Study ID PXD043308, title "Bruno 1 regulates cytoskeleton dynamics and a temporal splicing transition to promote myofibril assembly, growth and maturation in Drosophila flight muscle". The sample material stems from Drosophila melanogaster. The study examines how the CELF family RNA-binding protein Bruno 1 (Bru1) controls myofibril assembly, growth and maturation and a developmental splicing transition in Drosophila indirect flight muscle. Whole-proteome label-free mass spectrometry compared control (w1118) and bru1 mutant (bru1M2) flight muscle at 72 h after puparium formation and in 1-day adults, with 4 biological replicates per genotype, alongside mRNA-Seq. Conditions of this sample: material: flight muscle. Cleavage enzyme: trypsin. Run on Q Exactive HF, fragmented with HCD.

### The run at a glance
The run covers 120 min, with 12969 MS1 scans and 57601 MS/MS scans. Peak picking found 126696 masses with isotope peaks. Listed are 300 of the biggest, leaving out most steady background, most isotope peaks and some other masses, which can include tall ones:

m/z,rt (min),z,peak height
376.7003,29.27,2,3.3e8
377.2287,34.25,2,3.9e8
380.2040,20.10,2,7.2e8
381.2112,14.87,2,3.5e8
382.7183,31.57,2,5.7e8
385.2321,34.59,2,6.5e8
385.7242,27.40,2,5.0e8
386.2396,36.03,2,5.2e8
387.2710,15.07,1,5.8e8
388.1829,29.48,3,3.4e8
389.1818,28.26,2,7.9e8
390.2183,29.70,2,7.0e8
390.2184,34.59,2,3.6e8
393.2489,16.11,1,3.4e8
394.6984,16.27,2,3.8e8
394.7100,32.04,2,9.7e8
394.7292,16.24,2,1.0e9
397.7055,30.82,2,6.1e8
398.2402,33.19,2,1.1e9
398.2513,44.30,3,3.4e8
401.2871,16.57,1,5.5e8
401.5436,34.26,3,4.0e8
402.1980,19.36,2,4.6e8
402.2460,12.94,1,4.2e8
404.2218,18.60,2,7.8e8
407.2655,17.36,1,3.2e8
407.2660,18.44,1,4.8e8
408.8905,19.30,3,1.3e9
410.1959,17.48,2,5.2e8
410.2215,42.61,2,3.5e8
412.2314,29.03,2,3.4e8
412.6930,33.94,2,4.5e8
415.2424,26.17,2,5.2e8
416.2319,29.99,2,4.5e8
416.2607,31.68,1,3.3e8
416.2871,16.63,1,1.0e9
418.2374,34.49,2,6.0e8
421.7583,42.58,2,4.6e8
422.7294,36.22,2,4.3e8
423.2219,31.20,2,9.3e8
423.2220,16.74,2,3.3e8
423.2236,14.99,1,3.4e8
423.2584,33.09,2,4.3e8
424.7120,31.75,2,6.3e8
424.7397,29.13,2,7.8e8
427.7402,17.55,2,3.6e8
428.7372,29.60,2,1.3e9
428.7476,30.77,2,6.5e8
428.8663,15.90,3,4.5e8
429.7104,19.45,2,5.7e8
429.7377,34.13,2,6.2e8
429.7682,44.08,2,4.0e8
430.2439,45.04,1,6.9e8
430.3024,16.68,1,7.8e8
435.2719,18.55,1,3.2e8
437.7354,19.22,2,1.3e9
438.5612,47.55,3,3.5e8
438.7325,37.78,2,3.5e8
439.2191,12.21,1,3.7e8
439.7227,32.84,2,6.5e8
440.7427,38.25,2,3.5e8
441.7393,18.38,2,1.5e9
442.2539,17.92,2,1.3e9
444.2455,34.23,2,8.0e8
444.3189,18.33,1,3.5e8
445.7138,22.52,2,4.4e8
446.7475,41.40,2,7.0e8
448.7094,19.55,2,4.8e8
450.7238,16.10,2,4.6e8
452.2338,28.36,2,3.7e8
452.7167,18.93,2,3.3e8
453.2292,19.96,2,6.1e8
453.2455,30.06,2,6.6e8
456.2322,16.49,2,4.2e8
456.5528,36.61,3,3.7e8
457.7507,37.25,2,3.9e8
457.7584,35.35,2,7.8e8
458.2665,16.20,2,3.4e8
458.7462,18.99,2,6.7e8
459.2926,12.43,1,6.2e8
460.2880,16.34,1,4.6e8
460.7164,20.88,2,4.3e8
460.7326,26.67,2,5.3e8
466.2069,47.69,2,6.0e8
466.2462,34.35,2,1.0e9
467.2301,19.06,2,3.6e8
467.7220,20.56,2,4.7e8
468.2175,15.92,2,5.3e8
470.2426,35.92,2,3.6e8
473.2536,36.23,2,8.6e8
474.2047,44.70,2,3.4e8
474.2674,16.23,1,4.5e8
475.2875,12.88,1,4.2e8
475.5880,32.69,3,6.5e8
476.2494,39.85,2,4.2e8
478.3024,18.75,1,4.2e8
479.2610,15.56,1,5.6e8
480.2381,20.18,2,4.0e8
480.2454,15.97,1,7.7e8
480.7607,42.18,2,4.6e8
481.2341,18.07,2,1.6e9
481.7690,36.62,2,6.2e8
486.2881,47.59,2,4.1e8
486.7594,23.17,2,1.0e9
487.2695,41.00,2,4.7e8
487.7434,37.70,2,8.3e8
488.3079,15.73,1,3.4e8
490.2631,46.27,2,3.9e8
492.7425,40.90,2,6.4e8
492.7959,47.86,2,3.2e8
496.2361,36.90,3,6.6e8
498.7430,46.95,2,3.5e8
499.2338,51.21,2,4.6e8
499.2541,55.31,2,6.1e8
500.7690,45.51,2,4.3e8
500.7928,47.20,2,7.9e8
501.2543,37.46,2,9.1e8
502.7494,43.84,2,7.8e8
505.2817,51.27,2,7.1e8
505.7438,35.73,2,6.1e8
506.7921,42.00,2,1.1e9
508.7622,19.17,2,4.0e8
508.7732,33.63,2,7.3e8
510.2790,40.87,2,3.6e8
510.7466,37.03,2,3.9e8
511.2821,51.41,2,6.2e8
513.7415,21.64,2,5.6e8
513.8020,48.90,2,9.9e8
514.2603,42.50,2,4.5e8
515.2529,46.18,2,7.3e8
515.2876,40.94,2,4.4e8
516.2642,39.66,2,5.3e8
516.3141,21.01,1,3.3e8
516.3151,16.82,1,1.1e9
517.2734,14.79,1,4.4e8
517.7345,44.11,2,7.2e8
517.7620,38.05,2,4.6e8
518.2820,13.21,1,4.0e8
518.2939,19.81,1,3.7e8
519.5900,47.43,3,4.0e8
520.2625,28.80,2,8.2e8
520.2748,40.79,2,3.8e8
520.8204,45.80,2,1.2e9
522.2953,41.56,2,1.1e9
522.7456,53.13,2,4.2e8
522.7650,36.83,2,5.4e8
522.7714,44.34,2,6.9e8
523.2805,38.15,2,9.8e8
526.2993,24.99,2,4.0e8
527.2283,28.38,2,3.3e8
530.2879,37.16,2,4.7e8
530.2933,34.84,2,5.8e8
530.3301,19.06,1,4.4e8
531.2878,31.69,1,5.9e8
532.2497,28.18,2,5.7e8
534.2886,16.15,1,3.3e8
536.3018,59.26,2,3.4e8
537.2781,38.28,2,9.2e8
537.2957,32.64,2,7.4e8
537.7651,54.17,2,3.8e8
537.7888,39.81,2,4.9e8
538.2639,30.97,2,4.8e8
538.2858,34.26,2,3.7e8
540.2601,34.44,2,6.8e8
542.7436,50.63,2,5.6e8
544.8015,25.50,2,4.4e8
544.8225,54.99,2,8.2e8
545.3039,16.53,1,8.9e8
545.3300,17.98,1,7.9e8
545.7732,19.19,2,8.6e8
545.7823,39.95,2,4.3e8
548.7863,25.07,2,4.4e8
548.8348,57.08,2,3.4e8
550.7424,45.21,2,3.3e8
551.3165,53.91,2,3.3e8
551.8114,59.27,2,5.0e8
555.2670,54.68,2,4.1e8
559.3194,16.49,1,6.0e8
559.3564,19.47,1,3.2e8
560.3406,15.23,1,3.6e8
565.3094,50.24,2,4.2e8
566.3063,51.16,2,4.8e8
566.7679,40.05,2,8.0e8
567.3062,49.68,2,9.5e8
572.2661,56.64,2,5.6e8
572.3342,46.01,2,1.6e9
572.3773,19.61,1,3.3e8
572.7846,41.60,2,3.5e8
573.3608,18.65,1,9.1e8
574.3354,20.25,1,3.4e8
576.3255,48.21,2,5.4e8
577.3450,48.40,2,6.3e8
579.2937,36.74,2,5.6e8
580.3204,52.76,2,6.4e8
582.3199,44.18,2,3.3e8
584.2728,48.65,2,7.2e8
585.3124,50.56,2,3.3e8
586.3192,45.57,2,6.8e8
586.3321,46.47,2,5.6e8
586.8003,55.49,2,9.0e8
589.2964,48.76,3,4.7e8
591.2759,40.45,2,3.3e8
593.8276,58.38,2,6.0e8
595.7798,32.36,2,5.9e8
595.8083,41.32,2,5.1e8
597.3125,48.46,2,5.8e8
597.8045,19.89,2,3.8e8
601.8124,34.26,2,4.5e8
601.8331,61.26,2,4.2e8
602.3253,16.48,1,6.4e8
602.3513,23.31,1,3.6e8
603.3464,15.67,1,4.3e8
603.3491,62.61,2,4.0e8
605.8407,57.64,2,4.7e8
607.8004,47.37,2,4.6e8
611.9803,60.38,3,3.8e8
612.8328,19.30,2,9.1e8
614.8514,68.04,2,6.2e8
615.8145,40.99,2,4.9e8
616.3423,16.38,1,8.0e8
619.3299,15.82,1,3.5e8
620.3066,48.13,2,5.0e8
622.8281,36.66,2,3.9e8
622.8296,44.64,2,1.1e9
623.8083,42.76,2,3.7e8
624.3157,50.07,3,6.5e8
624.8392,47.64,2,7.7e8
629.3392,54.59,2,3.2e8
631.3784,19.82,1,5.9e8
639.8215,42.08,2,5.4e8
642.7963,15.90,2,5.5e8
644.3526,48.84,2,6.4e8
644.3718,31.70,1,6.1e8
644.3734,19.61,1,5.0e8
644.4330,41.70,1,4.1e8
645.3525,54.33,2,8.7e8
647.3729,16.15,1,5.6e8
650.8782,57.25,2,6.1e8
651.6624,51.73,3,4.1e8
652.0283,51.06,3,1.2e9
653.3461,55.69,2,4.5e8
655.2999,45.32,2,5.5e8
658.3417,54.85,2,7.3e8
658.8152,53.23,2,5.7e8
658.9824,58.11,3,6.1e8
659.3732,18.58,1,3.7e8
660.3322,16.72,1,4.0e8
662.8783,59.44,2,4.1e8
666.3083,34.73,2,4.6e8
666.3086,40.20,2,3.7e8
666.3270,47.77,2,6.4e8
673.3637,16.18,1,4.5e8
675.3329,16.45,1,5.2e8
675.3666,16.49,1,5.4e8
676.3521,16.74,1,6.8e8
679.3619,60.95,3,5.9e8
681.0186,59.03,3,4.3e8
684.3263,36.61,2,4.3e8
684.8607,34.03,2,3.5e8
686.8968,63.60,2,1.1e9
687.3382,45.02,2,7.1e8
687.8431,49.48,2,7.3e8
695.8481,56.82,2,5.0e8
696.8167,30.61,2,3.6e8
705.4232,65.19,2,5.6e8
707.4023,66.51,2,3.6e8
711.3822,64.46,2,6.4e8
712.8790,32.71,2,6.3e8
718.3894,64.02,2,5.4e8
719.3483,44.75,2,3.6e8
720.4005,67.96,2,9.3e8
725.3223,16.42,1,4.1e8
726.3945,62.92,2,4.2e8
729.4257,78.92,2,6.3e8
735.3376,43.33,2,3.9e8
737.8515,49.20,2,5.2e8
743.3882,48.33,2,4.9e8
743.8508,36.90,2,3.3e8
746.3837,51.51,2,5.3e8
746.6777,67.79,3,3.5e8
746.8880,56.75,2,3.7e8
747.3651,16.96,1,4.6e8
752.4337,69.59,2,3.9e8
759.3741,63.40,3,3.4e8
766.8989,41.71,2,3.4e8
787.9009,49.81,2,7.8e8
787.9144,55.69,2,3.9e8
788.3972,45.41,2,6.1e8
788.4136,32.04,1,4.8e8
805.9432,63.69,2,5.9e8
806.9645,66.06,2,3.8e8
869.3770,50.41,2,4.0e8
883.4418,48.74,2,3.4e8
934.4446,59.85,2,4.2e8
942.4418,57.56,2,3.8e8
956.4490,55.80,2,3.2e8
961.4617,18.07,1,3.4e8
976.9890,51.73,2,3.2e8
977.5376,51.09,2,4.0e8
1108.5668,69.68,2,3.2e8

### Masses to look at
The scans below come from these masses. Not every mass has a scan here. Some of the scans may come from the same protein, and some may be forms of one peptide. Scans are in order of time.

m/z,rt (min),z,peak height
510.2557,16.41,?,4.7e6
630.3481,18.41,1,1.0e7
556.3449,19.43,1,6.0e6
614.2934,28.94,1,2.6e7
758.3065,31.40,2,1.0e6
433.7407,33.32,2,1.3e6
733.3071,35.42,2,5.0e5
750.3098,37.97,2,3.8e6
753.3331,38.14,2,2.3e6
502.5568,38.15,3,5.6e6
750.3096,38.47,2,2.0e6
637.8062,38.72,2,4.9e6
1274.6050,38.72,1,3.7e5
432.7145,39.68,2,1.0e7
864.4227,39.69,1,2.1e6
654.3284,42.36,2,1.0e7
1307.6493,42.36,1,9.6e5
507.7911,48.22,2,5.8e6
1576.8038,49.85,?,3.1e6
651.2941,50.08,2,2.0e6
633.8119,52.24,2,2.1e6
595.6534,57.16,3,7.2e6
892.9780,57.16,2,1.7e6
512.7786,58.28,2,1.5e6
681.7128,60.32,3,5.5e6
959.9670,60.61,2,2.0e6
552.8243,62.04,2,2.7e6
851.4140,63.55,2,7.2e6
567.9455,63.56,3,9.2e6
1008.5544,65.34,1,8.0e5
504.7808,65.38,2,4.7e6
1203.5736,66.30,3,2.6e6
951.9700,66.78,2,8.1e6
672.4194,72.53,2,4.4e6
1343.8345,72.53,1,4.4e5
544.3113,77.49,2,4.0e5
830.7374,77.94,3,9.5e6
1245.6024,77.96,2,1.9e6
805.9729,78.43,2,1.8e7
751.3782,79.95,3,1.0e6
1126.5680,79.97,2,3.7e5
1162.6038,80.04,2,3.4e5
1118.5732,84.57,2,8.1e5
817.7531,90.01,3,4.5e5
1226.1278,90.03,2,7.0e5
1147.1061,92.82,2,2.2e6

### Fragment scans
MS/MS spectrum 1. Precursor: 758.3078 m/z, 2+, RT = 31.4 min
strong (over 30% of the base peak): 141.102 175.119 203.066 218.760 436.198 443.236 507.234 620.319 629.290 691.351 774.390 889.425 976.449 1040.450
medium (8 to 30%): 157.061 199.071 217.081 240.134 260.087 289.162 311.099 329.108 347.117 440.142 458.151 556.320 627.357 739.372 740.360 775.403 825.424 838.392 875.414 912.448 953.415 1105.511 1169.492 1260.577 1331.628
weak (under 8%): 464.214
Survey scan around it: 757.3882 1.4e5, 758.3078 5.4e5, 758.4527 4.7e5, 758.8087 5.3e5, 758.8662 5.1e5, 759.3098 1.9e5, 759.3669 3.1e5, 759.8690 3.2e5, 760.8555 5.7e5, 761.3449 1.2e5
Likeliest peptide: SDGSESDM[Oxidation]ALAM[Oxidation]NR
Estimated confidence: 99%
Runners-up: -
Peak identities: y1 (175.119), SE-H2O internal (199.071), b2 (203.066), SE internal (217.081), b3 (260.087), y2 (289.162), b4-H2O (329.108), b4 (347.117), y3 (436.198), y4-CH4SO (443.236), b5-H2O (458.151), y4 (507.234), y5-CH4SO (556.320), y5 (620.319), y6-CH4SO (627.357), y6 (691.351), y7-CH4SO (774.390), y7 (838.392), y8-CH4SO (889.425), y8 (953.415), y9-CH4SO (976.449), y9 (1040.450), y10 (1169.492)

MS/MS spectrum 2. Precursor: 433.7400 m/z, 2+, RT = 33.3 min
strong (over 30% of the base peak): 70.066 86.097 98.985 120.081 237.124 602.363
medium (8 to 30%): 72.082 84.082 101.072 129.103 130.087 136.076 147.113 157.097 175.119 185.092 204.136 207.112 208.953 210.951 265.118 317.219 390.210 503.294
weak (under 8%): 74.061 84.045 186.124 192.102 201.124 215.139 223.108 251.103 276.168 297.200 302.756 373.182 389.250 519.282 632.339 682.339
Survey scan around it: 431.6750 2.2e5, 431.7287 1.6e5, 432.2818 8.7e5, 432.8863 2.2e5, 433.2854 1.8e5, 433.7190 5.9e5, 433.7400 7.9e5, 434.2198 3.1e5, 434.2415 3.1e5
Likeliest peptide: TYVINTR
Estimated confidence: 98%
Runners-up: -
Peak identities: immonium V (72.082), a1 (74.061), immonium L/I (86.097), immonium Y (136.076), y1 (175.119), a2 (237.124), b2 (265.118), y2 (276.168), y3-NH3 (373.182), y3 (390.210), y4 (503.294), y5 (602.363)

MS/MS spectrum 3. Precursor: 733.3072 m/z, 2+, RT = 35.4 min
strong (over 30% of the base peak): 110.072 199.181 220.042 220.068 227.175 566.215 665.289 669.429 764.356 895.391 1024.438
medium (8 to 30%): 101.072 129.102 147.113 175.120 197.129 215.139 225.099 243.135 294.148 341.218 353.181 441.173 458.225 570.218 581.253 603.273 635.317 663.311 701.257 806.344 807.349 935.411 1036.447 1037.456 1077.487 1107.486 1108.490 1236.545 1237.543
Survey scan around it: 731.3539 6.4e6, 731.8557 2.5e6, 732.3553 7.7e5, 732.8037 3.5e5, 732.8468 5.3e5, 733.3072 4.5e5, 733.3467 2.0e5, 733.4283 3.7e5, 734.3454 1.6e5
Likeliest peptide: DTSHEMVVAC[Carbamidomethyl]C[Carbamidomethyl]R via the M+1 peak
Estimated confidence: 99%
Runners-up: -
Peak identities: immonium H (110.072), y1 (175.120), b4 (441.173), y4 (566.215), b5 (570.218), y9^2+ (581.253), y5 (665.289), b6 (701.257), y6 (764.356), y7 (895.391), y8 (1024.438)

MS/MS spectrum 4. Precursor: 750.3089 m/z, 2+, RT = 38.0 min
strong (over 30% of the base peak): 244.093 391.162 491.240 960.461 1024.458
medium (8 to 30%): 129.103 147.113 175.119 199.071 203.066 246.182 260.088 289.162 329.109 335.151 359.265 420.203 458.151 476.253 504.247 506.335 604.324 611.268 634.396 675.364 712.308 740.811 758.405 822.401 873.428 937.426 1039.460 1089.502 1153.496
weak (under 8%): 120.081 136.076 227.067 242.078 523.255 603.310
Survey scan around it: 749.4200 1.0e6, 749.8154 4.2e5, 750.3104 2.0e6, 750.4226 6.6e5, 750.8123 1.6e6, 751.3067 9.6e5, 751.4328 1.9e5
Relative to scan 1, the neutral mass is about 16.00 Da lighter. Shared peaks include that scan's b2, b3, y1 and y2. Shifted by that mass: that scan's y3 to 420.203, y4 to 491.240, y5 to 604.324, y6 to 675.364, y7 to 822.401.
Likeliest peptide: SDGSESDM[Oxidation]ALAMNR
Estimated confidence: 99%
Runners-up: -
Peak identities: y1 (175.119), b2 (203.066), b3-H2O (242.078), b3 (260.088), y2 (289.162), b4-H2O (329.109), y3 (420.203), b5-H2O (458.151), y4 (491.240), y5 (604.324), y6 (675.364), y7 (822.401), y8-CH4SO (873.428), y8 (937.426), y9-CH4SO (960.461), y9 (1024.458), y10-CH4SO (1089.502), y10 (1153.496)

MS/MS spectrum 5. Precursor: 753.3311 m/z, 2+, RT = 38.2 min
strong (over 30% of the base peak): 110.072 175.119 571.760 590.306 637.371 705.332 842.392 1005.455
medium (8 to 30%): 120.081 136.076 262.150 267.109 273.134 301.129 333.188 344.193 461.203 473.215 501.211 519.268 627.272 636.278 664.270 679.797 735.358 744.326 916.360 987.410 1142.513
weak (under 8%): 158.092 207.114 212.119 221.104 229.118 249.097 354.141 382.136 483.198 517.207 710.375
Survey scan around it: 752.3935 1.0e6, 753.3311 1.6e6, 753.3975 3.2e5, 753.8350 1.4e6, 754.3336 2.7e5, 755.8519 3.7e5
Likeliest peptide: FSEHYHDAWASR
Estimated confidence: 99%
Runners-up: -
Peak identities: immonium H (110.072), immonium F (120.081), immonium Y (136.076), y1-NH3 (158.092), y1 (175.119), a2 (207.114), EH-H2O internal (249.097), y2 (262.150), EH internal (267.109), HY-CO internal (273.134), HY internal (301.129), y3 (333.188), SEH internal (354.141), a4 (473.215), b4-H2O (483.198), b4 (501.211), SEHY internal (517.207), y4 (519.268), y9^2+ (571.760), y5 (590.306), y10-H2O^2+ (627.272), y10^2+ (636.278), b5 (664.270), y11^2+ (679.797), y6 (705.332), p-H2O^2+ (744.326), y7 (842.392), b7 (916.360), y8 (1005.455), y9 (1142.513)

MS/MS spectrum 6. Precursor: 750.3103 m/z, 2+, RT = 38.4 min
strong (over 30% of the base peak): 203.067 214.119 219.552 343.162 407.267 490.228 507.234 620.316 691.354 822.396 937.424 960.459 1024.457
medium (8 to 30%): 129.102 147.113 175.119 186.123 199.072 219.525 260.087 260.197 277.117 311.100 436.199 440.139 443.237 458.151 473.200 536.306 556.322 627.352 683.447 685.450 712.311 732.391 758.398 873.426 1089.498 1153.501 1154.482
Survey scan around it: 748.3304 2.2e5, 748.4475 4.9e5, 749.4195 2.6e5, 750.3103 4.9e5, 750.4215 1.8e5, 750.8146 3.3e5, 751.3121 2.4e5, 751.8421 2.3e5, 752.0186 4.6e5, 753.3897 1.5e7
The same precursor as scan 4 and at about the same time. A modification may sit on another residue here, which would move the fragments between the two sites. Recurring here: scan 4's b2, b3, y1, y7, y8, y9 and y10.
Likeliest peptide: SDGSESDMALAM[Oxidation]NR
Estimated confidence: 99%
Runners-up: -
Peak identities: y1 (175.119), b2 (203.067), b3 (260.087), y3 (436.199), y4-CH4SO (443.237), b5-H2O (458.151), y4 (507.234), y5-CH4SO (556.322), y5 (620.316), y6 (691.354), y7-CH4SO (758.398), y7 (822.396), y8-CH4SO (873.426), y8 (937.424), y9-CH4SO (960.459), y9 (1024.457), y10-CH4SO (1089.498), y10 (1153.501)

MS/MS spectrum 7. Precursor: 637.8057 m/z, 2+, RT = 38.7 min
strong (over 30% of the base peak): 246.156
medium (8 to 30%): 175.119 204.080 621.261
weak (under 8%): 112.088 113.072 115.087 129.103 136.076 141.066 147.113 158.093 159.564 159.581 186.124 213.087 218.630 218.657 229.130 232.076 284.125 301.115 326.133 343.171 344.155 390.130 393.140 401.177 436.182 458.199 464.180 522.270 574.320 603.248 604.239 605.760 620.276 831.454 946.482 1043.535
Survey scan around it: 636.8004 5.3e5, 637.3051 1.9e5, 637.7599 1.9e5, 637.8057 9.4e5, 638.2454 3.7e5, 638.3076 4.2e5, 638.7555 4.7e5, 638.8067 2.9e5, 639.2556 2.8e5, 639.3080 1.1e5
Likeliest peptide: C[Carbamidomethyl]APDASVIEQGK
Estimated confidence: 90%
Runners-up: -
Peak identities: y1-H2O (129.103), y1 (147.113), y2-H2O (186.124), a2 (204.080), b2 (232.076), y10^2+ (522.270), y5 (574.320), y8 (831.454), y9 (946.482), y10 (1043.535)

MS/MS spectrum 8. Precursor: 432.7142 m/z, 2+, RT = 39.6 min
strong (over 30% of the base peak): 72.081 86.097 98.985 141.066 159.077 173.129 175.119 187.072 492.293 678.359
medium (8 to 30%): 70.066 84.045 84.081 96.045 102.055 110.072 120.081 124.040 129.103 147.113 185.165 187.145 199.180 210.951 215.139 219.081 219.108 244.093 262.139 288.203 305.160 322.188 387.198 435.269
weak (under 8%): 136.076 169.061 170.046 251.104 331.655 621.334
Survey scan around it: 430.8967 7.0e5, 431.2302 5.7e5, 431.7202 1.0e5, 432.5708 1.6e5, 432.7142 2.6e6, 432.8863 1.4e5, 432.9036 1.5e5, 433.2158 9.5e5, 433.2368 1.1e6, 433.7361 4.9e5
Likeliest peptide: GEGEGLFR
Estimated confidence: 99%
Runners-up: -
Peak identities: immonium E-H2O (84.045), immonium L/I (86.097), immonium E (102.055), immonium F (120.081), a2 (159.077), b2-H2O (169.061), y1 (175.119), b2 (187.072), b3 (244.093), y2-NH3 (305.160), y2 (322.188), y3 (435.269), y4 (492.293), y5 (621.334), y6 (678.359)

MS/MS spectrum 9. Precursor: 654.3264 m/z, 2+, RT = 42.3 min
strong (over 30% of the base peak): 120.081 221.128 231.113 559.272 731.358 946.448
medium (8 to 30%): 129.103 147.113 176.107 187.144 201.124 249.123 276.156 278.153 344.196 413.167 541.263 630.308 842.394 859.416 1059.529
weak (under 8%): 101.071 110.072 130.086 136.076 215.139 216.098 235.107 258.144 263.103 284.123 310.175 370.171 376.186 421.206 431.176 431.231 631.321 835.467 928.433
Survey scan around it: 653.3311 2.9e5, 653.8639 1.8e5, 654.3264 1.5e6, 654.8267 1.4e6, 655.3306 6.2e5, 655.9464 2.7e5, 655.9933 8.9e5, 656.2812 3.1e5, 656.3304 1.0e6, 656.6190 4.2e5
Likeliest peptide: FTLSQTAPGEEK
Estimated confidence: 99%
Runners-up: -
Peak identities: immonium Q (101.071), immonium F (120.081), y1-H2O (129.103), y1-NH3 (130.086), y1 (147.113), TL-CO internal (187.144), LS internal (201.124), TL internal (215.139), SQ internal (216.098), a2 (221.128), b2-H2O (231.113), b2 (249.123), y2-H2O (258.144), y2 (276.156), PGE internal (284.123), b3-H2O (344.196), PGEE internal (413.167), y8-H2O^2+ (421.206), b4-H2O (431.231), y5-H2O (541.263), y5 (559.272), y6 (630.308), y7 (731.358), y8-NH3 (842.394), y8 (859.416), y9-H2O (928.433), y9 (946.448), y10 (1059.529)

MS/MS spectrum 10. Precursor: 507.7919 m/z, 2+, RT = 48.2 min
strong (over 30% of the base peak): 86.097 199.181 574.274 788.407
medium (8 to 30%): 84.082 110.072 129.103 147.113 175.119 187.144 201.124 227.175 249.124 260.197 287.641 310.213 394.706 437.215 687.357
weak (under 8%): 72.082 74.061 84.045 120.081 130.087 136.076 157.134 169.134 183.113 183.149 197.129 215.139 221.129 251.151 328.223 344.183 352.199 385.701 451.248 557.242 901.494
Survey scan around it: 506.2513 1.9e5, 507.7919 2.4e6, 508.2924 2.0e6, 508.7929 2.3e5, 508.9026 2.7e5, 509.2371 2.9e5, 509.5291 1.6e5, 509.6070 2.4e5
Likeliest peptide: LLTLHFDR
Estimated confidence: 99%
Runners-up: -
Peak identities: immonium T (74.061), immonium L/I (86.097), immonium H (110.072), immonium F (120.081), y1 (175.119), LT-CO internal (187.144), LT-H2O internal (197.129), a2 (199.181), LT internal (215.139), b2 (227.175), LH internal (251.151), y4^2+ (287.641), b3-H2O (310.213), b3 (328.223), y5^2+ (344.183), TLH internal (352.199), y6-H2O^2+ (385.701), y6^2+ (394.706), y3 (437.215), y7^2+ (451.248), y4-NH3 (557.242), y4 (574.274), y5 (687.357), y6 (788.407), y7 (901.494)

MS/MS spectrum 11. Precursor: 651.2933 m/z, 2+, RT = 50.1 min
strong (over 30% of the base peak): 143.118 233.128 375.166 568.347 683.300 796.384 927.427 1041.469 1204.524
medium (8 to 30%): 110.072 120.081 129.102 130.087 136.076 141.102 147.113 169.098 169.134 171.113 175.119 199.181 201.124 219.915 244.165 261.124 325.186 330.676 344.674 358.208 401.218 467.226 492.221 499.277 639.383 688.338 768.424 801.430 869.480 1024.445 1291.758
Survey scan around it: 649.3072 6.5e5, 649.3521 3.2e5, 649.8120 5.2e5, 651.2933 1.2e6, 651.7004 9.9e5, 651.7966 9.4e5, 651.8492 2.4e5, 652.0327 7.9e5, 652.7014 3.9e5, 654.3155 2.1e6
Likeliest peptide: PYNMLSEYER
Estimated confidence: 99%
Runners-up: -
Peak identities: immonium Y (136.076), y1 (175.119), LS internal (201.124), a2 (233.128), b2 (261.124), b3 (375.166), y3 (467.226), y5 (683.300), y6 (796.384), y7 (927.427), y8-NH3 (1024.445), y8 (1041.469), y9 (1204.524)

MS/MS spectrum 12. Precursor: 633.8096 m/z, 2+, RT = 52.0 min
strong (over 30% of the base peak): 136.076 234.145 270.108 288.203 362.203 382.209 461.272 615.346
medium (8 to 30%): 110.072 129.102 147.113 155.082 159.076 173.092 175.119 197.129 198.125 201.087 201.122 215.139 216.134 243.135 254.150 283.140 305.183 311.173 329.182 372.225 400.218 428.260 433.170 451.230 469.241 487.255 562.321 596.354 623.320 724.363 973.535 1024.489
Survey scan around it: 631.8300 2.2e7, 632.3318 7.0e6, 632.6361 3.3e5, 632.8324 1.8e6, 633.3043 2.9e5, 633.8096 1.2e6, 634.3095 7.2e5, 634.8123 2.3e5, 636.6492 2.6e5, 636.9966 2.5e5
Likeliest peptide: LEGGWTYGDIR
Estimated confidence: 99%
Runners-up: -
Peak identities: immonium Y (136.076), y1 (175.119), a2 (215.139), b2 (243.135), y2 (288.203), y5 (623.320), y6 (724.363), y9 (1024.489)

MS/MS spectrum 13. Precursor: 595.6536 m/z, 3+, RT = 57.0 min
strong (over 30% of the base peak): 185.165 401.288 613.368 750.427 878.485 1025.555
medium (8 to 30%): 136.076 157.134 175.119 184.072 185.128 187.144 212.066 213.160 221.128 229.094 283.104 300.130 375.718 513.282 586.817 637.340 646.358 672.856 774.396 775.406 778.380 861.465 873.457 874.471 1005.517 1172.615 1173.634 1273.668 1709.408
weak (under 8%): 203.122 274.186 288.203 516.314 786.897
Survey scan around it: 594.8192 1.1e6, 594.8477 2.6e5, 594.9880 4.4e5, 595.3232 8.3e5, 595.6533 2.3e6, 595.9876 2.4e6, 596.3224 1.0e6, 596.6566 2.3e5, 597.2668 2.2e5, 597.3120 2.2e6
Likeliest peptide: LVNNATFFQHPDLIR
Estimated confidence: 99%
Runners-up: -
Peak identities: y1 (175.119), a2 (185.165), b2 (213.160), NN internal (229.094), y2 (288.203), NNA internal (300.130), y6^2+ (375.718), y3 (401.288), y8^2+ (513.282), y4 (516.314), y9^2+ (586.817), y5 (613.368), y10^2+ (637.340), y11^2+ (672.856), y6 (750.427), y13-NH3^2+ (778.380), y13^2+ (786.897), y7-NH3 (861.465), y7 (878.485), y8 (1025.555), y9 (1172.615), y10 (1273.668)

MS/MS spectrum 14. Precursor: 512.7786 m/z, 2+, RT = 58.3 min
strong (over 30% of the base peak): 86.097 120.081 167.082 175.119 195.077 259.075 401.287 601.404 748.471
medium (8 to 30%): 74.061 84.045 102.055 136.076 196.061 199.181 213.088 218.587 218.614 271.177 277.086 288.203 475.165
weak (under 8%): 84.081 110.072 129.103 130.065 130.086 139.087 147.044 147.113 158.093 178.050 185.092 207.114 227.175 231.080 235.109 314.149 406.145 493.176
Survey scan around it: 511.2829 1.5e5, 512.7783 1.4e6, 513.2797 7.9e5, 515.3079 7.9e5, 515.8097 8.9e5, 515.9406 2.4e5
Likeliest peptide: EM[Oxidation]FSLLLR
Estimated confidence: 99%
Runners-up: -
Peak identities: immonium E-H2O (84.045), immonium L/I (86.097), a1 (102.055), immonium F (120.081), y1-NH3 (158.093), y1 (175.119), LL-CO internal (199.181), FS-CO internal (207.114), b2-CH4SO (213.088), LL internal (227.175), FS internal (235.109), b2-H2O (259.075), y2-NH3 (271.177), b2 (277.086), y2 (288.203), y3 (401.287), b3-H2O (406.145), b4-H2O (493.176), y5 (601.404), y6 (748.471)

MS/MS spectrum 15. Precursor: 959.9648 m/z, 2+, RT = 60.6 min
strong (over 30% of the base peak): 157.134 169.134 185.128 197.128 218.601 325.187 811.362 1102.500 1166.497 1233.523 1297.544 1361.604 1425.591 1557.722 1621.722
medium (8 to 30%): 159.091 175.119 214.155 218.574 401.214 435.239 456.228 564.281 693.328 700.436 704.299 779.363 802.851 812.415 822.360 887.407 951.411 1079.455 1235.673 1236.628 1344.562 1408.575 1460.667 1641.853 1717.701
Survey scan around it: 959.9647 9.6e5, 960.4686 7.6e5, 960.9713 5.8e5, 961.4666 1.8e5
Likeliest peptide: ALLPVQMSQEEEELM[Oxidation]R
Estimated confidence: 99%
Runners-up: -
Peak identities: a2 (157.134), PV-CO internal (169.134), y1 (175.119), b2 (185.128), PV internal (197.128), PVQ internal (325.187), y3 (435.239), PVQM internal (456.228), y4 (564.281), y5 (693.328), y11-H2O^2+ (704.299), y13-CH4SO^2+ (779.363), y13-NH3^2+ (802.851), y13^2+ (811.362), y6 (822.360), y7-CH4SO (887.407), y7 (951.411), y8 (1079.455), y9-CH4SO (1102.500), y9 (1166.497), y10 (1297.544), y11-CH4SO (1361.604), y11-NH3 (1408.575), y11 (1425.591), y12-CH4SO (1460.667), y13-CH4SO (1557.722), y13 (1621.722)

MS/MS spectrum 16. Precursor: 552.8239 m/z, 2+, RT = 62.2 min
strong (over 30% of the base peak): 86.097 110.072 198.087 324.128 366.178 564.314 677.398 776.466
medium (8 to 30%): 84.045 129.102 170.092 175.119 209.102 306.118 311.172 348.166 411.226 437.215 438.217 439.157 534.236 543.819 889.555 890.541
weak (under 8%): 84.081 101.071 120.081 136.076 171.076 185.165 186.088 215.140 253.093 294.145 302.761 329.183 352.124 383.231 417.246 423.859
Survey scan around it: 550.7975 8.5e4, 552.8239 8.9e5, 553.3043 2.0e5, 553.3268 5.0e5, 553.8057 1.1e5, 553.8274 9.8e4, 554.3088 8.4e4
Likeliest peptide: QSIVLFLER
Estimated confidence: 99%
Runners-up: -
Peak identities: immonium E-H2O (84.045), immonium L/I (86.097), a1 (101.071), immonium F (120.081), y1 (175.119), b2-H2O (198.087), b3-H2O (311.172), b3 (329.183), b4-NH3 (411.226), y3 (417.246), p-H2O^2+ (543.819), y4 (564.314), y5 (677.398), y6 (776.466), y7 (889.555)

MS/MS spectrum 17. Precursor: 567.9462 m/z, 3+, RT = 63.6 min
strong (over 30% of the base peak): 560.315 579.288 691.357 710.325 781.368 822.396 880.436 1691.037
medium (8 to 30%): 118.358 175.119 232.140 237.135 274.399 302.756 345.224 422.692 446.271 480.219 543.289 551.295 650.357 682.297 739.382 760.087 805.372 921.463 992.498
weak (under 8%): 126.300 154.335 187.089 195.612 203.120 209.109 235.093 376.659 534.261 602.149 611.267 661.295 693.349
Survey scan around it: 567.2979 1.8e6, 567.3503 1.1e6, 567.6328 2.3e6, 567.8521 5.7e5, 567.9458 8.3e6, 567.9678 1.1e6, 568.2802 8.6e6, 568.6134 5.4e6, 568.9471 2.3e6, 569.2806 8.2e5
Likeliest peptide: VHENVMAVMMNTLGR
Estimated confidence: 99%
Runners-up: -
Peak identities: y1 (175.119), y2 (232.140), b2 (237.135), y3 (345.224), y4 (446.271), b4 (480.219), y5-NH3 (543.289), a5 (551.295), y5 (560.315), b5 (579.288), y6 (691.357), b6 (710.325), b7 (781.368), y7-NH3 (805.372), y7 (822.396), b8 (880.436), y8 (921.463), y9 (992.498)

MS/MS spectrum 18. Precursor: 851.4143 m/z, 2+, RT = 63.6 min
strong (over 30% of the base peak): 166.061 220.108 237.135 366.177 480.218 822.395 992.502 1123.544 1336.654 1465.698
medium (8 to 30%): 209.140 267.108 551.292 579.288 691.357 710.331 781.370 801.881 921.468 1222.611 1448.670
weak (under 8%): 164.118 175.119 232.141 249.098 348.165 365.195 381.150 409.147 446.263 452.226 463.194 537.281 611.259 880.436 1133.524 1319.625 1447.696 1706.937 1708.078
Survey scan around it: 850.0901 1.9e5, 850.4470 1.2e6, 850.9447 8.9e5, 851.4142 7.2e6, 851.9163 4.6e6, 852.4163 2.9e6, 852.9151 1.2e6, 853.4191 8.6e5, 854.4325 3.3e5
The same neutral mass as scan 17, in a different charge state and at about the same time. Recurring here: that scan's b7, b8, y1, y2, y6, y7, y8 and y9.
Likeliest peptide: VHENVMAVMMNTLGR
Estimated confidence: 99%
Runners-up: -
Peak identities: y1 (175.119), a2 (209.140), y2 (232.141), b2 (237.135), HE-H2O internal (249.098), HE internal (267.108), b3-H2O (348.165), b3 (366.177), HEN internal (381.150), y8-H2O^2+ (452.226), b4-NH3 (463.194), b4 (480.218), a5 (551.292), b5 (579.288), y6 (691.357), b6 (710.331), b7 (781.370), y14^2+ (801.881), y7 (822.395), b8 (880.436), y8 (921.468), y9 (992.502), y10 (1123.544), y11 (1222.611), y12-NH3 (1319.625), y12 (1336.654), y13-H2O (1447.696), y13-NH3 (1448.670), y13 (1465.698)

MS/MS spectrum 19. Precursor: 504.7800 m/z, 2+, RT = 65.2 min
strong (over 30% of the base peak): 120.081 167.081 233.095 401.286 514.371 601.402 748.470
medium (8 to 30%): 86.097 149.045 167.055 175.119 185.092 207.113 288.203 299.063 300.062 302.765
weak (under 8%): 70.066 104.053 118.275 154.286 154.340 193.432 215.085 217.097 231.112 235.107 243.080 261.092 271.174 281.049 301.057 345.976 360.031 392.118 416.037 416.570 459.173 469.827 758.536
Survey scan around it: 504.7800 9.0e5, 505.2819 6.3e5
Compared with scan 14, this peptide measures about 16.00 Da lighter. Recurring here: scan 14's y1, y2, y3, y5 and y6. Shifted by that mass: scan 14's b2 to 261.092.
Likeliest peptide: EMFSLLLR
Estimated confidence: 99%
Runners-up: -
Peak identities: immonium L/I (86.097), immonium M (104.053), immonium F (120.081), y1 (175.119), FS-CO internal (207.113), FS-H2O internal (217.097), a2 (233.095), FS internal (235.107), b2-H2O (243.080), b2 (261.092), y2-NH3 (271.174), y2 (288.203), y3 (401.286), y4 (514.371), y5 (601.402), y6 (748.470)

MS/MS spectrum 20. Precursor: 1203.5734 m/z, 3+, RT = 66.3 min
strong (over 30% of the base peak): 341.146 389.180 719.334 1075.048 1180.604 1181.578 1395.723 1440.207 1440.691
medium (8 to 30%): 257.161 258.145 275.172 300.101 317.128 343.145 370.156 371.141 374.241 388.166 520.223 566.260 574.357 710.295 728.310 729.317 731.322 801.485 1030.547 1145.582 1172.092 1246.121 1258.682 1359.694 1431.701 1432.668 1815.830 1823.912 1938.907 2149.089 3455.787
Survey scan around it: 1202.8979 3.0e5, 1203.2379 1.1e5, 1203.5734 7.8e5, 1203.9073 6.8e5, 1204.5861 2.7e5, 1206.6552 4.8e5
Likeliest peptide: QMGAPDQPQYMPNPIDTNNVHLDNDLNSLVQK via the M+2 peak
Estimated confidence: 90%
Runners-up: -
Peak identities: y2-H2O (257.161), y2-NH3 (258.145), y2 (275.172), b3-NH3 (300.101), b3 (317.128), PDQ internal (341.146), MPN internal (343.145), b4-H2O (370.156), b4-NH3 (371.141), y3 (374.241), b4 (388.166), PQY internal (389.180), PQYM internal (520.223), PDQPQ internal (566.260), y5 (574.357), b7-H2O (710.295), b7 (728.310), PDQPQY internal (729.317), PQYMPN internal (731.322), y7 (801.485), y9 (1030.547), y19^2+ (1075.048), y10 (1145.582), y21-NH3^2+ (1172.092), y21^2+ (1180.604), y22^2+ (1246.121), y12 (1395.723), y25-NH3^2+ (1431.701), y25^2+ (1440.207), y16 (1823.912), y19 (2149.089)

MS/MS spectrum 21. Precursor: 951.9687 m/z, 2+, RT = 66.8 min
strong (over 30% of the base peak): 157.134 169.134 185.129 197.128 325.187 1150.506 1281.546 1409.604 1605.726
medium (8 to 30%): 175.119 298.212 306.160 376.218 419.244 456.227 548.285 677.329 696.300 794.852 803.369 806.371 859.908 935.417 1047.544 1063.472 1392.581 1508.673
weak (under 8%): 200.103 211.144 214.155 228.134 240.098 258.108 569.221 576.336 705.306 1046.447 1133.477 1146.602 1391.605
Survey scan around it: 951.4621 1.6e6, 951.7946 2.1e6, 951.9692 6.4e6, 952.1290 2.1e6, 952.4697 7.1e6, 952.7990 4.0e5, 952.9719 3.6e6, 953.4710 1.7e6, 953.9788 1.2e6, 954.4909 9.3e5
Relative to scan 15, the neutral mass is about 15.99 Da lighter. The peaks in common include scan 15's b2 and y1. Moved by the same mass: scan 15's y3 to 419.244, y4 to 548.285, y5 to 677.329, y6 to 806.371, y7 to 935.417.
Likeliest peptide: ALLPVQMSQEEEELMR
Estimated confidence: 99%
Runners-up: -
Peak identities: a2 (157.134), PV-CO internal (169.134), y1 (175.119), b2 (185.129), PV internal (197.128), LP internal (211.144), VQ internal (228.134), QE-H2O internal (240.098), QE internal (258.108), b3 (298.212), y2 (306.160), PVQ internal (325.187), y3 (419.244), PVQM internal (456.227), y4 (548.285), y5 (677.329), y11-H2O^2+ (696.300), y11^2+ (705.306), y13-NH3^2+ (794.852), y13^2+ (803.369), y6 (806.371), y14^2+ (859.908), y7 (935.417), y8-NH3 (1046.447), y8 (1063.472), y9-NH3 (1133.477), y9 (1150.506), y10 (1281.546), y11-H2O (1391.605), y11-NH3 (1392.581), y11 (1409.604), y12 (1508.673), y13 (1605.726)

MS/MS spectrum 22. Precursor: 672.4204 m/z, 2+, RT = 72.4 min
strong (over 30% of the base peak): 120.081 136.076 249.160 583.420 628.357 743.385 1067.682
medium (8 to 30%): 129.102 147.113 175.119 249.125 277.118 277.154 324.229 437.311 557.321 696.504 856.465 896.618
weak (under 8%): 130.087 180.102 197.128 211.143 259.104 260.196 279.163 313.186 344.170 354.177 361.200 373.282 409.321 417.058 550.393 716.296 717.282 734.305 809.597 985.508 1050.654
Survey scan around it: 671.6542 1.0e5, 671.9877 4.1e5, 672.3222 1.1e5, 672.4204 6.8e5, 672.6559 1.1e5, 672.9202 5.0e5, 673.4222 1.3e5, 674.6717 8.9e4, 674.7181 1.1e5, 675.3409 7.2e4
Likeliest peptide: YIGNSILPLLIK
Estimated confidence: 99%
Runners-up: -
Peak identities: y1-H2O (129.102), y1-NH3 (130.087), immonium Y (136.076), y1 (147.113), LP internal (211.143), a2 (249.160), GNS internal (259.104), y2 (260.196), b2 (277.154), ILP internal (324.229), y3 (373.282), ILPL internal (437.311), y5 (583.420), y6 (696.504), y7 (809.597), y8 (896.618), y10-NH3 (1050.654), y10 (1067.682)
Likely interfering peptide: IM[Oxidation]EDQTFFELDAPVWR [z=3] - y1 (175.119), y2 (361.200), y4 (557.321), y5 (628.357), b6 (734.305), y6 (743.385), y7 (856.465), y8 (985.508)

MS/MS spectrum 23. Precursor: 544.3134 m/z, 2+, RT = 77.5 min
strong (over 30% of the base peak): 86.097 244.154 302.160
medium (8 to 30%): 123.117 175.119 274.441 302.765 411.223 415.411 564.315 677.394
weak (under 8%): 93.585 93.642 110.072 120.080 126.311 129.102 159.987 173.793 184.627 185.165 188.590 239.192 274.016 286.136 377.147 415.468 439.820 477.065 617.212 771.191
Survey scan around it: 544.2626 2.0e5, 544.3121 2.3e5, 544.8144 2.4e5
Against scan 16, this peptide measures about 17.02 Da lighter. Recurring here: scan 16's y1, y4 and y5.
Likeliest peptide: [Gln->pyro-Glu]-QSIVLFLER
Estimated confidence: 90%
Runners-up: -
Peak identities: immonium L/I (86.097), immonium F (120.080), y1 (175.119), b4 (411.223), y4 (564.315), y5 (677.394)

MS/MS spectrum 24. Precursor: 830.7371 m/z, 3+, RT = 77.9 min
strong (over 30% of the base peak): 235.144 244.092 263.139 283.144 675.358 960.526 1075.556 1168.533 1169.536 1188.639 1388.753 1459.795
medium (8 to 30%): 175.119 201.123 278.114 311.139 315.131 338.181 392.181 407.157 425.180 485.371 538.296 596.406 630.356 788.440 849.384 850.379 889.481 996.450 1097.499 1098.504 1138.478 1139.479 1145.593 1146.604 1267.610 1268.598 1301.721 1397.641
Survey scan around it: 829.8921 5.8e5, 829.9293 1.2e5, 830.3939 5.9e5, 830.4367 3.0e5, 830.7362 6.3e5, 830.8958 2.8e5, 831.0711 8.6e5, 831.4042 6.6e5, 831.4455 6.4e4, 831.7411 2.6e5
Likeliest peptide: FYNEAENYASLLDATLHTVYR
Estimated confidence: 99%
Runners-up: -
Peak identities: y1 (175.119), SL internal (201.123), VY-CO internal (235.144), NE internal (244.092), VY internal (263.139), YN internal (278.114), a2 (283.144), b2 (311.139), NEA internal (315.131), y2 (338.181), YNE internal (407.157), b3 (425.180), y4 (538.296), y5 (675.358), y6 (788.440), y7 (889.481), y8 (960.526), y9 (1075.556), y10 (1188.639), y11 (1301.721), y12 (1388.753), b12-H2O (1397.641), y13 (1459.795)

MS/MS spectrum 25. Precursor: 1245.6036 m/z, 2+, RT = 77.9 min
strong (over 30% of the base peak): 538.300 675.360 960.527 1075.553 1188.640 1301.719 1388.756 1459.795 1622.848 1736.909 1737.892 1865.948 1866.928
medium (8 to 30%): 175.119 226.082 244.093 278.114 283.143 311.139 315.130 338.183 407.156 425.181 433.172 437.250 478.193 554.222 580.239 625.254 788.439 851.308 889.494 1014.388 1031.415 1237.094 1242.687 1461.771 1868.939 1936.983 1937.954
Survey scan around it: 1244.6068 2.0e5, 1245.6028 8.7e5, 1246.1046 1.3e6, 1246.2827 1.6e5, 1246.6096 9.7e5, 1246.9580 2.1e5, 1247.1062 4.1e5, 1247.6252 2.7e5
Same neutral mass as scan 24, in a different charge state and at about the same time. Recurring here: scan 24's y6, y7, y8, y9, y10, y11, y12 and y13.
Likeliest peptide: FYNEAENYASLLDATLHTVYR
Estimated confidence: 99%
Runners-up: -
Peak identities: y1 (175.119), NE-H2O internal (226.082), NE internal (244.093), YN internal (278.114), a2 (283.143), b2 (311.139), NEA internal (315.130), y2 (338.183), YNE internal (407.156), b3 (425.181), y3 (437.250), YNEA internal (478.193), y4 (538.300), b4 (554.222), b5 (625.254), y5 (675.360), y6 (788.439), b7-NH3 (851.308), y7 (889.494), y8 (960.527), b8-NH3 (1014.388), b8 (1031.415), y9 (1075.553), y10 (1188.640), p-NH3^2+ (1237.094), y11 (1301.719), y12 (1388.756), y13 (1459.795), y14 (1622.848), y15 (1736.909), y16 (1865.948), y17 (1936.983)

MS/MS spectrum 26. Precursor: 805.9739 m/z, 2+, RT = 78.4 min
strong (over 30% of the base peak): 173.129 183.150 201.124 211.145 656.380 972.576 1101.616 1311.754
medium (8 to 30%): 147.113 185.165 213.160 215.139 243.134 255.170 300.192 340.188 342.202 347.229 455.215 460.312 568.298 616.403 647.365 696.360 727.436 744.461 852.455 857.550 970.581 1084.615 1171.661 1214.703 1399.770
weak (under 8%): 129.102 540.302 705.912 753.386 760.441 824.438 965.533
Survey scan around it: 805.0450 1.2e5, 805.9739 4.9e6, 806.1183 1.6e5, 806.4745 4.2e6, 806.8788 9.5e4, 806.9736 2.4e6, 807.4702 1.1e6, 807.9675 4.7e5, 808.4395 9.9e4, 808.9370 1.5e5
Likeliest peptide: SLVPLEDLQGVLSLK
Estimated confidence: 99%
Runners-up: -
Peak identities: y1-H2O (129.102), y1 (147.113), a2 (173.129), PL-CO internal (183.150), LV-CO internal (185.165), b2 (201.124), PL internal (211.145), LV internal (213.160), LE-CO internal (215.139), LE internal (243.134), b3 (300.192), PLE internal (340.188), y3 (347.229), PLED internal (455.215), y4 (460.312), PLEDL internal (568.298), y6 (616.403), y12^2+ (656.380), PLEDLQ internal (696.360), y13^2+ (705.912), y7-NH3 (727.436), y7 (744.461), y8 (857.550), y9 (972.576), y10 (1101.616), y11 (1214.703), y12 (1311.754)

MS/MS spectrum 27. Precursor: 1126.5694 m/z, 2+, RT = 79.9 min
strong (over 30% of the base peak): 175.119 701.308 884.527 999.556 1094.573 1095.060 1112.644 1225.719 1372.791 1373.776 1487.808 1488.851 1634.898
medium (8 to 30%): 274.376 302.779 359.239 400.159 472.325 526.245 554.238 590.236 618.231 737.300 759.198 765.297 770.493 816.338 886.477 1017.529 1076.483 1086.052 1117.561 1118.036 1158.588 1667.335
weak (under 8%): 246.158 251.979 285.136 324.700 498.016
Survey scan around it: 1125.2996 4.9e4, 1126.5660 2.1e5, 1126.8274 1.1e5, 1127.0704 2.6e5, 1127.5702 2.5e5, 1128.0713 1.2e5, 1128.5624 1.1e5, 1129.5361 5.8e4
Likeliest peptide: AM[Oxidation]FDHFDFLLDNANILLAR
Estimated confidence: 99%
Runners-up: -
Peak identities: y1 (175.119), y2 (246.158), HF internal (285.136), y3 (359.239), FDH internal (400.159), y4 (472.325), b5-CH4SO (554.238), a5 (590.236), b5 (618.231), b6 (765.297), y7 (770.493), y8 (884.527), y15^2+ (886.477), y9 (999.556), y17^2+ (1017.529), b9-CH4SO (1076.483), y10 (1112.644), p-H2O^2+ (1117.561), p-NH3^2+ (1118.036), y11 (1225.719), y12 (1372.791), y13 (1487.808), y14 (1634.898)

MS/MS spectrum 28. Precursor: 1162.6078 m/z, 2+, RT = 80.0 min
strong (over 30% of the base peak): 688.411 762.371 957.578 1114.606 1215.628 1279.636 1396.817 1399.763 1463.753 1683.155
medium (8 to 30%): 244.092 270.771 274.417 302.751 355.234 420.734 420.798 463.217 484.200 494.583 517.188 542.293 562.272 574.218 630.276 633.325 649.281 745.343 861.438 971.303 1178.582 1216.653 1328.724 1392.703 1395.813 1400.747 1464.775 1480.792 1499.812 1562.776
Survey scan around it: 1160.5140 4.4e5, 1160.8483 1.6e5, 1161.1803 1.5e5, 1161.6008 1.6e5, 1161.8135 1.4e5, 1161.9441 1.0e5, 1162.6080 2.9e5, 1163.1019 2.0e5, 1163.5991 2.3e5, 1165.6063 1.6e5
Likeliest peptide: EAVSDFLVALTSQM[Oxidation]QPAM[Oxidation]LLK
Estimated confidence: 90%
Runners-up: -
Peak identities: SDFL internal (463.217), b5-H2O (484.200), b6 (649.281), y6 (688.411), b7 (762.371), b8 (861.438), y10 (1178.582), b12-H2O (1215.628), y11 (1279.636), y12-CH4SO (1328.724), y12 (1392.703), y13-CH4SO (1399.763), y13 (1463.753)

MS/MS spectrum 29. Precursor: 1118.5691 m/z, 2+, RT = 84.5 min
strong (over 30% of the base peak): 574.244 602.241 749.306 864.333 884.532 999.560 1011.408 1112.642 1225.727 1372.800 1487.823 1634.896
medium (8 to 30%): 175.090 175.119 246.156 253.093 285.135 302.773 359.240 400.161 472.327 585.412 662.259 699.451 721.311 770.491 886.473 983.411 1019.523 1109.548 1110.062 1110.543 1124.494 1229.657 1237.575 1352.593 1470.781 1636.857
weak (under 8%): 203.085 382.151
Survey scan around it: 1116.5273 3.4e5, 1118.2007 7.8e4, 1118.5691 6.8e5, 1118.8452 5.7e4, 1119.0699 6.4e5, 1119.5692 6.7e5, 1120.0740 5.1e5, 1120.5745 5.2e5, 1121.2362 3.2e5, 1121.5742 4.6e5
Relative to scan 27, the neutral mass is about 16.00 Da lighter. Shared peaks include scan 27's y8, y9, y10, y11, y12, y13, y14 and y15^2+. Shifted by that mass: scan 27's b5 to 602.241, b6 to 749.306.
Likeliest peptide: AMFDHFDFLLDNANILLAR
Estimated confidence: 99%
Runners-up: -
Peak identities: a2 (175.090), y1 (175.119), b2 (203.085), y2 (246.156), DH internal (253.093), HF internal (285.135), y3 (359.240), FDH internal (400.161), y4 (472.327), a5 (574.244), y5 (585.412), b5 (602.241), y6 (699.451), a6 (721.311), b6 (749.306), y7 (770.491), b7 (864.333), y8 (884.532), y15^2+ (886.473), a8 (983.411), y9 (999.560), b8 (1011.408), p-H2O^2+ (1109.548), p-NH3^2+ (1110.062), y10 (1112.642), b9 (1124.494), y11 (1225.727), b10 (1237.575), b11 (1352.593), y12 (1372.800), y13-NH3 (1470.781), y13 (1487.823), y14 (1634.896)

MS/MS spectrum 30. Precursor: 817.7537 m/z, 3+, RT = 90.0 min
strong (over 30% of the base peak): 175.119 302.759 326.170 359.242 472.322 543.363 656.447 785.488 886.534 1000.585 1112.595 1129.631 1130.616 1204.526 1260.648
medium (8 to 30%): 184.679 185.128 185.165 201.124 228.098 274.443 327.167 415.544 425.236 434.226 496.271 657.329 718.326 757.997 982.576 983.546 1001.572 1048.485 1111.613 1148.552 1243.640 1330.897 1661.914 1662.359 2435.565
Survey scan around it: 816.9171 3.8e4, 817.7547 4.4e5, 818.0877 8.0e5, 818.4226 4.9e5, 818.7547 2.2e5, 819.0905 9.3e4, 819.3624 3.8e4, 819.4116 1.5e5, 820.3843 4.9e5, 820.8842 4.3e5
Likeliest peptide: GSTPLDVAYSSLMENTELALALR
Estimated confidence: 90%
Runners-up: -
Peak identities: y1 (175.119), LA internal (185.128), SL internal (201.124), b3-H2O (228.098), PLD internal (326.170), y3 (359.242), y4 (472.322), y5 (543.363), y6 (656.447), y7 (785.488), y8 (886.534), y9-H2O (982.576), y9-NH3 (983.546), y9 (1000.585), y10-H2O (1111.613), y10-NH3 (1112.595), y10 (1129.631), y11-NH3 (1243.640), y11 (1260.648)

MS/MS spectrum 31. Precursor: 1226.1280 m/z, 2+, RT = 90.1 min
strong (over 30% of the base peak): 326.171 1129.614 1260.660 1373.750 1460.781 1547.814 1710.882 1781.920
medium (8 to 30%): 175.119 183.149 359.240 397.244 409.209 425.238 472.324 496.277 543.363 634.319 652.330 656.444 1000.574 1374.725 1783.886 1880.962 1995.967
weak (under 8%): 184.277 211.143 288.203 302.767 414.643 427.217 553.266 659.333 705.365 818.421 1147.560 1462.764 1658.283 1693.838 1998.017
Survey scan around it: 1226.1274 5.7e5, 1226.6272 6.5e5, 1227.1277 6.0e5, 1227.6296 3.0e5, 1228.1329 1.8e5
The same neutral mass as scan 30, at another charge and at about the same time. Recurring here: scan 30's y1, y3, y4, y5, y6, y9, y10 and y11.
Likeliest peptide: GSTPLDVAYSSLMENTELALALR
Estimated confidence: 99%
Runners-up: -
Peak identities: y1 (175.119), PL-CO internal (183.149), PL internal (211.143), y2 (288.203), PLD internal (326.171), y3 (359.240), PLDV internal (425.238), TPLD internal (427.217), y4 (472.324), PLDVA internal (496.277), y5 (543.363), b6-H2O (553.266), b7-H2O (652.330), y6 (656.444), y9 (1000.574), y10 (1129.614), y11 (1260.660), y12 (1373.750), y13 (1460.781), y14 (1547.814), y15-NH3 (1693.838), y15 (1710.882), y16 (1781.920), y17 (1880.962), y18 (1995.967)

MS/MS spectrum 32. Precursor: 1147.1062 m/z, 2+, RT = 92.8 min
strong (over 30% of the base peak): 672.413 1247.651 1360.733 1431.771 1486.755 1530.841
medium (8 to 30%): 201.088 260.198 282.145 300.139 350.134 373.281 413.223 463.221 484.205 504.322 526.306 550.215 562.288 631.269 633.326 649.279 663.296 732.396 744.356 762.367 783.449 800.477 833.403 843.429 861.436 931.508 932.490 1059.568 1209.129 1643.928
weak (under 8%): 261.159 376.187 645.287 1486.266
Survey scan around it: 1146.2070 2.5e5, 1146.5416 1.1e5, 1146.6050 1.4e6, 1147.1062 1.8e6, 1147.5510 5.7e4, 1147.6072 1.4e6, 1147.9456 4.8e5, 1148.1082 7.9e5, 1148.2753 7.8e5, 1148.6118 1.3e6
Likeliest peptide: EAVSDFLVALTSQMQPAMLLK via the M+1 peak
Estimated confidence: 99%
Runners-up: -
Peak identities: b2 (201.088), y2 (260.198), FL internal (261.159), b3-H2O (282.145), PAM internal (300.139), SDF internal (350.134), y3 (373.281), DFL internal (376.187), PAML internal (413.223), SDFL internal (463.221), b5-H2O (484.205), y4 (504.322), PAMLL internal (526.306), b6-H2O (631.269), b6 (649.279), y6 (672.413), b7-H2O (744.356), b7 (762.367), y7-NH3 (783.449), y7 (800.477), b8-H2O (843.429), b8 (861.436), y8 (931.508), y9 (1059.568), y11 (1247.651), y12 (1360.733), y13 (1431.771), y14 (1530.841), y15 (1643.928)

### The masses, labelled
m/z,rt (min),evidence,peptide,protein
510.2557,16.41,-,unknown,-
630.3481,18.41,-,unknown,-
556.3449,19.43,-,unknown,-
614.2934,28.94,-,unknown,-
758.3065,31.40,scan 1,SDGSESDM[Oxidation]ALAM[Oxidation]NR,RyR
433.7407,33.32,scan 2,TYVINTR,RyR
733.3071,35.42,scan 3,DTSHEMVVAC[Carbamidomethyl]C[Carbamidomethyl]R via the M+1 peak,RyR
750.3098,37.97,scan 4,SDGSESDM[Oxidation]ALAMNR,RyR
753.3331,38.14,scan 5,FSEHYHDAWASR,RyR
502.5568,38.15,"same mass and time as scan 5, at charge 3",FSEHYHDAWASR,RyR
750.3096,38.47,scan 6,SDGSESDMALAM[Oxidation]NR,RyR
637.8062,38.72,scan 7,C[Carbamidomethyl]APDASVIEQGK,RyR
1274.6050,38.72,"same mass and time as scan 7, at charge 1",C[Carbamidomethyl]APDASVIEQGK,RyR
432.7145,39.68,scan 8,GEGEGLFR,RyR
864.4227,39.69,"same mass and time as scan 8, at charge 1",GEGEGLFR,RyR
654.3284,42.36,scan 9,FTLSQTAPGEEK,RyR
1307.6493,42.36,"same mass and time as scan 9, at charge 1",FTLSQTAPGEEK,RyR
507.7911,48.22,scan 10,LLTLHFDR,RyR
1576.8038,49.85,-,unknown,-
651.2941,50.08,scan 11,PYNMLSEYER,RyR
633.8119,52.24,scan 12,LEGGWTYGDIR,RyR
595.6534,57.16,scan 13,LVNNATFFQHPDLIR,RyR
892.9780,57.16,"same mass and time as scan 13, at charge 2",LVNNATFFQHPDLIR,RyR
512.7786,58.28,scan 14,EM[Oxidation]FSLLLR,RyR
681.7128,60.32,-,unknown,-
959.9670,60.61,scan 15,ALLPVQMSQEEEELM[Oxidation]R,RyR
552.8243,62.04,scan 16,QSIVLFLER,RyR
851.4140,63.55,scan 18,VHENVMAVMMNTLGR,RyR
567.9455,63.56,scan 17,VHENVMAVMMNTLGR,RyR
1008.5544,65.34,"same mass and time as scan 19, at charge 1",EMFSLLLR,RyR
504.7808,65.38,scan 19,EMFSLLLR,RyR
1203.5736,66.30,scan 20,QMGAPDQPQYMPNPIDTNNVHLDNDLNSLVQK via the M+2 peak,RyR
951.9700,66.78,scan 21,ALLPVQMSQEEEELMR,RyR
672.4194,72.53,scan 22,YIGNSILPLLIK,RyR
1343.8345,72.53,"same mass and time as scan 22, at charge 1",YIGNSILPLLIK,RyR
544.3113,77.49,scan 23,[Gln->pyro-Glu]-QSIVLFLER,RyR
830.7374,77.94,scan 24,FYNEAENYASLLDATLHTVYR,RyR
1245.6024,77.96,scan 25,FYNEAENYASLLDATLHTVYR,RyR
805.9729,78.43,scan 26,SLVPLEDLQGVLSLK,RyR
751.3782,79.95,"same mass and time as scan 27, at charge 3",AM[Oxidation]FDHFDFLLDNANILLAR,RyR
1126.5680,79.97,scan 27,AM[Oxidation]FDHFDFLLDNANILLAR,RyR
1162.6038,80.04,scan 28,EAVSDFLVALTSQM[Oxidation]QPAM[Oxidation]LLK,RyR
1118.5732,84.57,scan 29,AMFDHFDFLLDNANILLAR,RyR
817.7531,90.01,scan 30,GSTPLDVAYSSLMENTELALALR,RyR
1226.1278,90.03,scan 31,GSTPLDVAYSSLMENTELALALR,RyR
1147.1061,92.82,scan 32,EAVSDFLVALTSQMQPAMLLK via the M+1 peak,RyR

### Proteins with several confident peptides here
- Scans 1, 2, 3, 4, 5, 6, 7, 8, 9, 10, 11, 12, 13, 14, 15, 16, 17, 18, 19, 20, 21, 22, 23, 24, 25, 26, 27, 28, 29, 30, 31 and 32: 22 peptides of Ryanodine receptor (RyR, Q24498). These scans cover residues 2186-2193, 2208-2214, 2231-2246, 2252-2266, 2270-2284, 2308-2319, 2334-2352, 2357-2379, 2458-2465, 2530-2541, 2553-2579, 2594-2602, 2633-2658, 2662-2682, 2695-2715, 2737-2744, 2822-2865, 2867-2877 and 2889-2898 of its 5127 residues.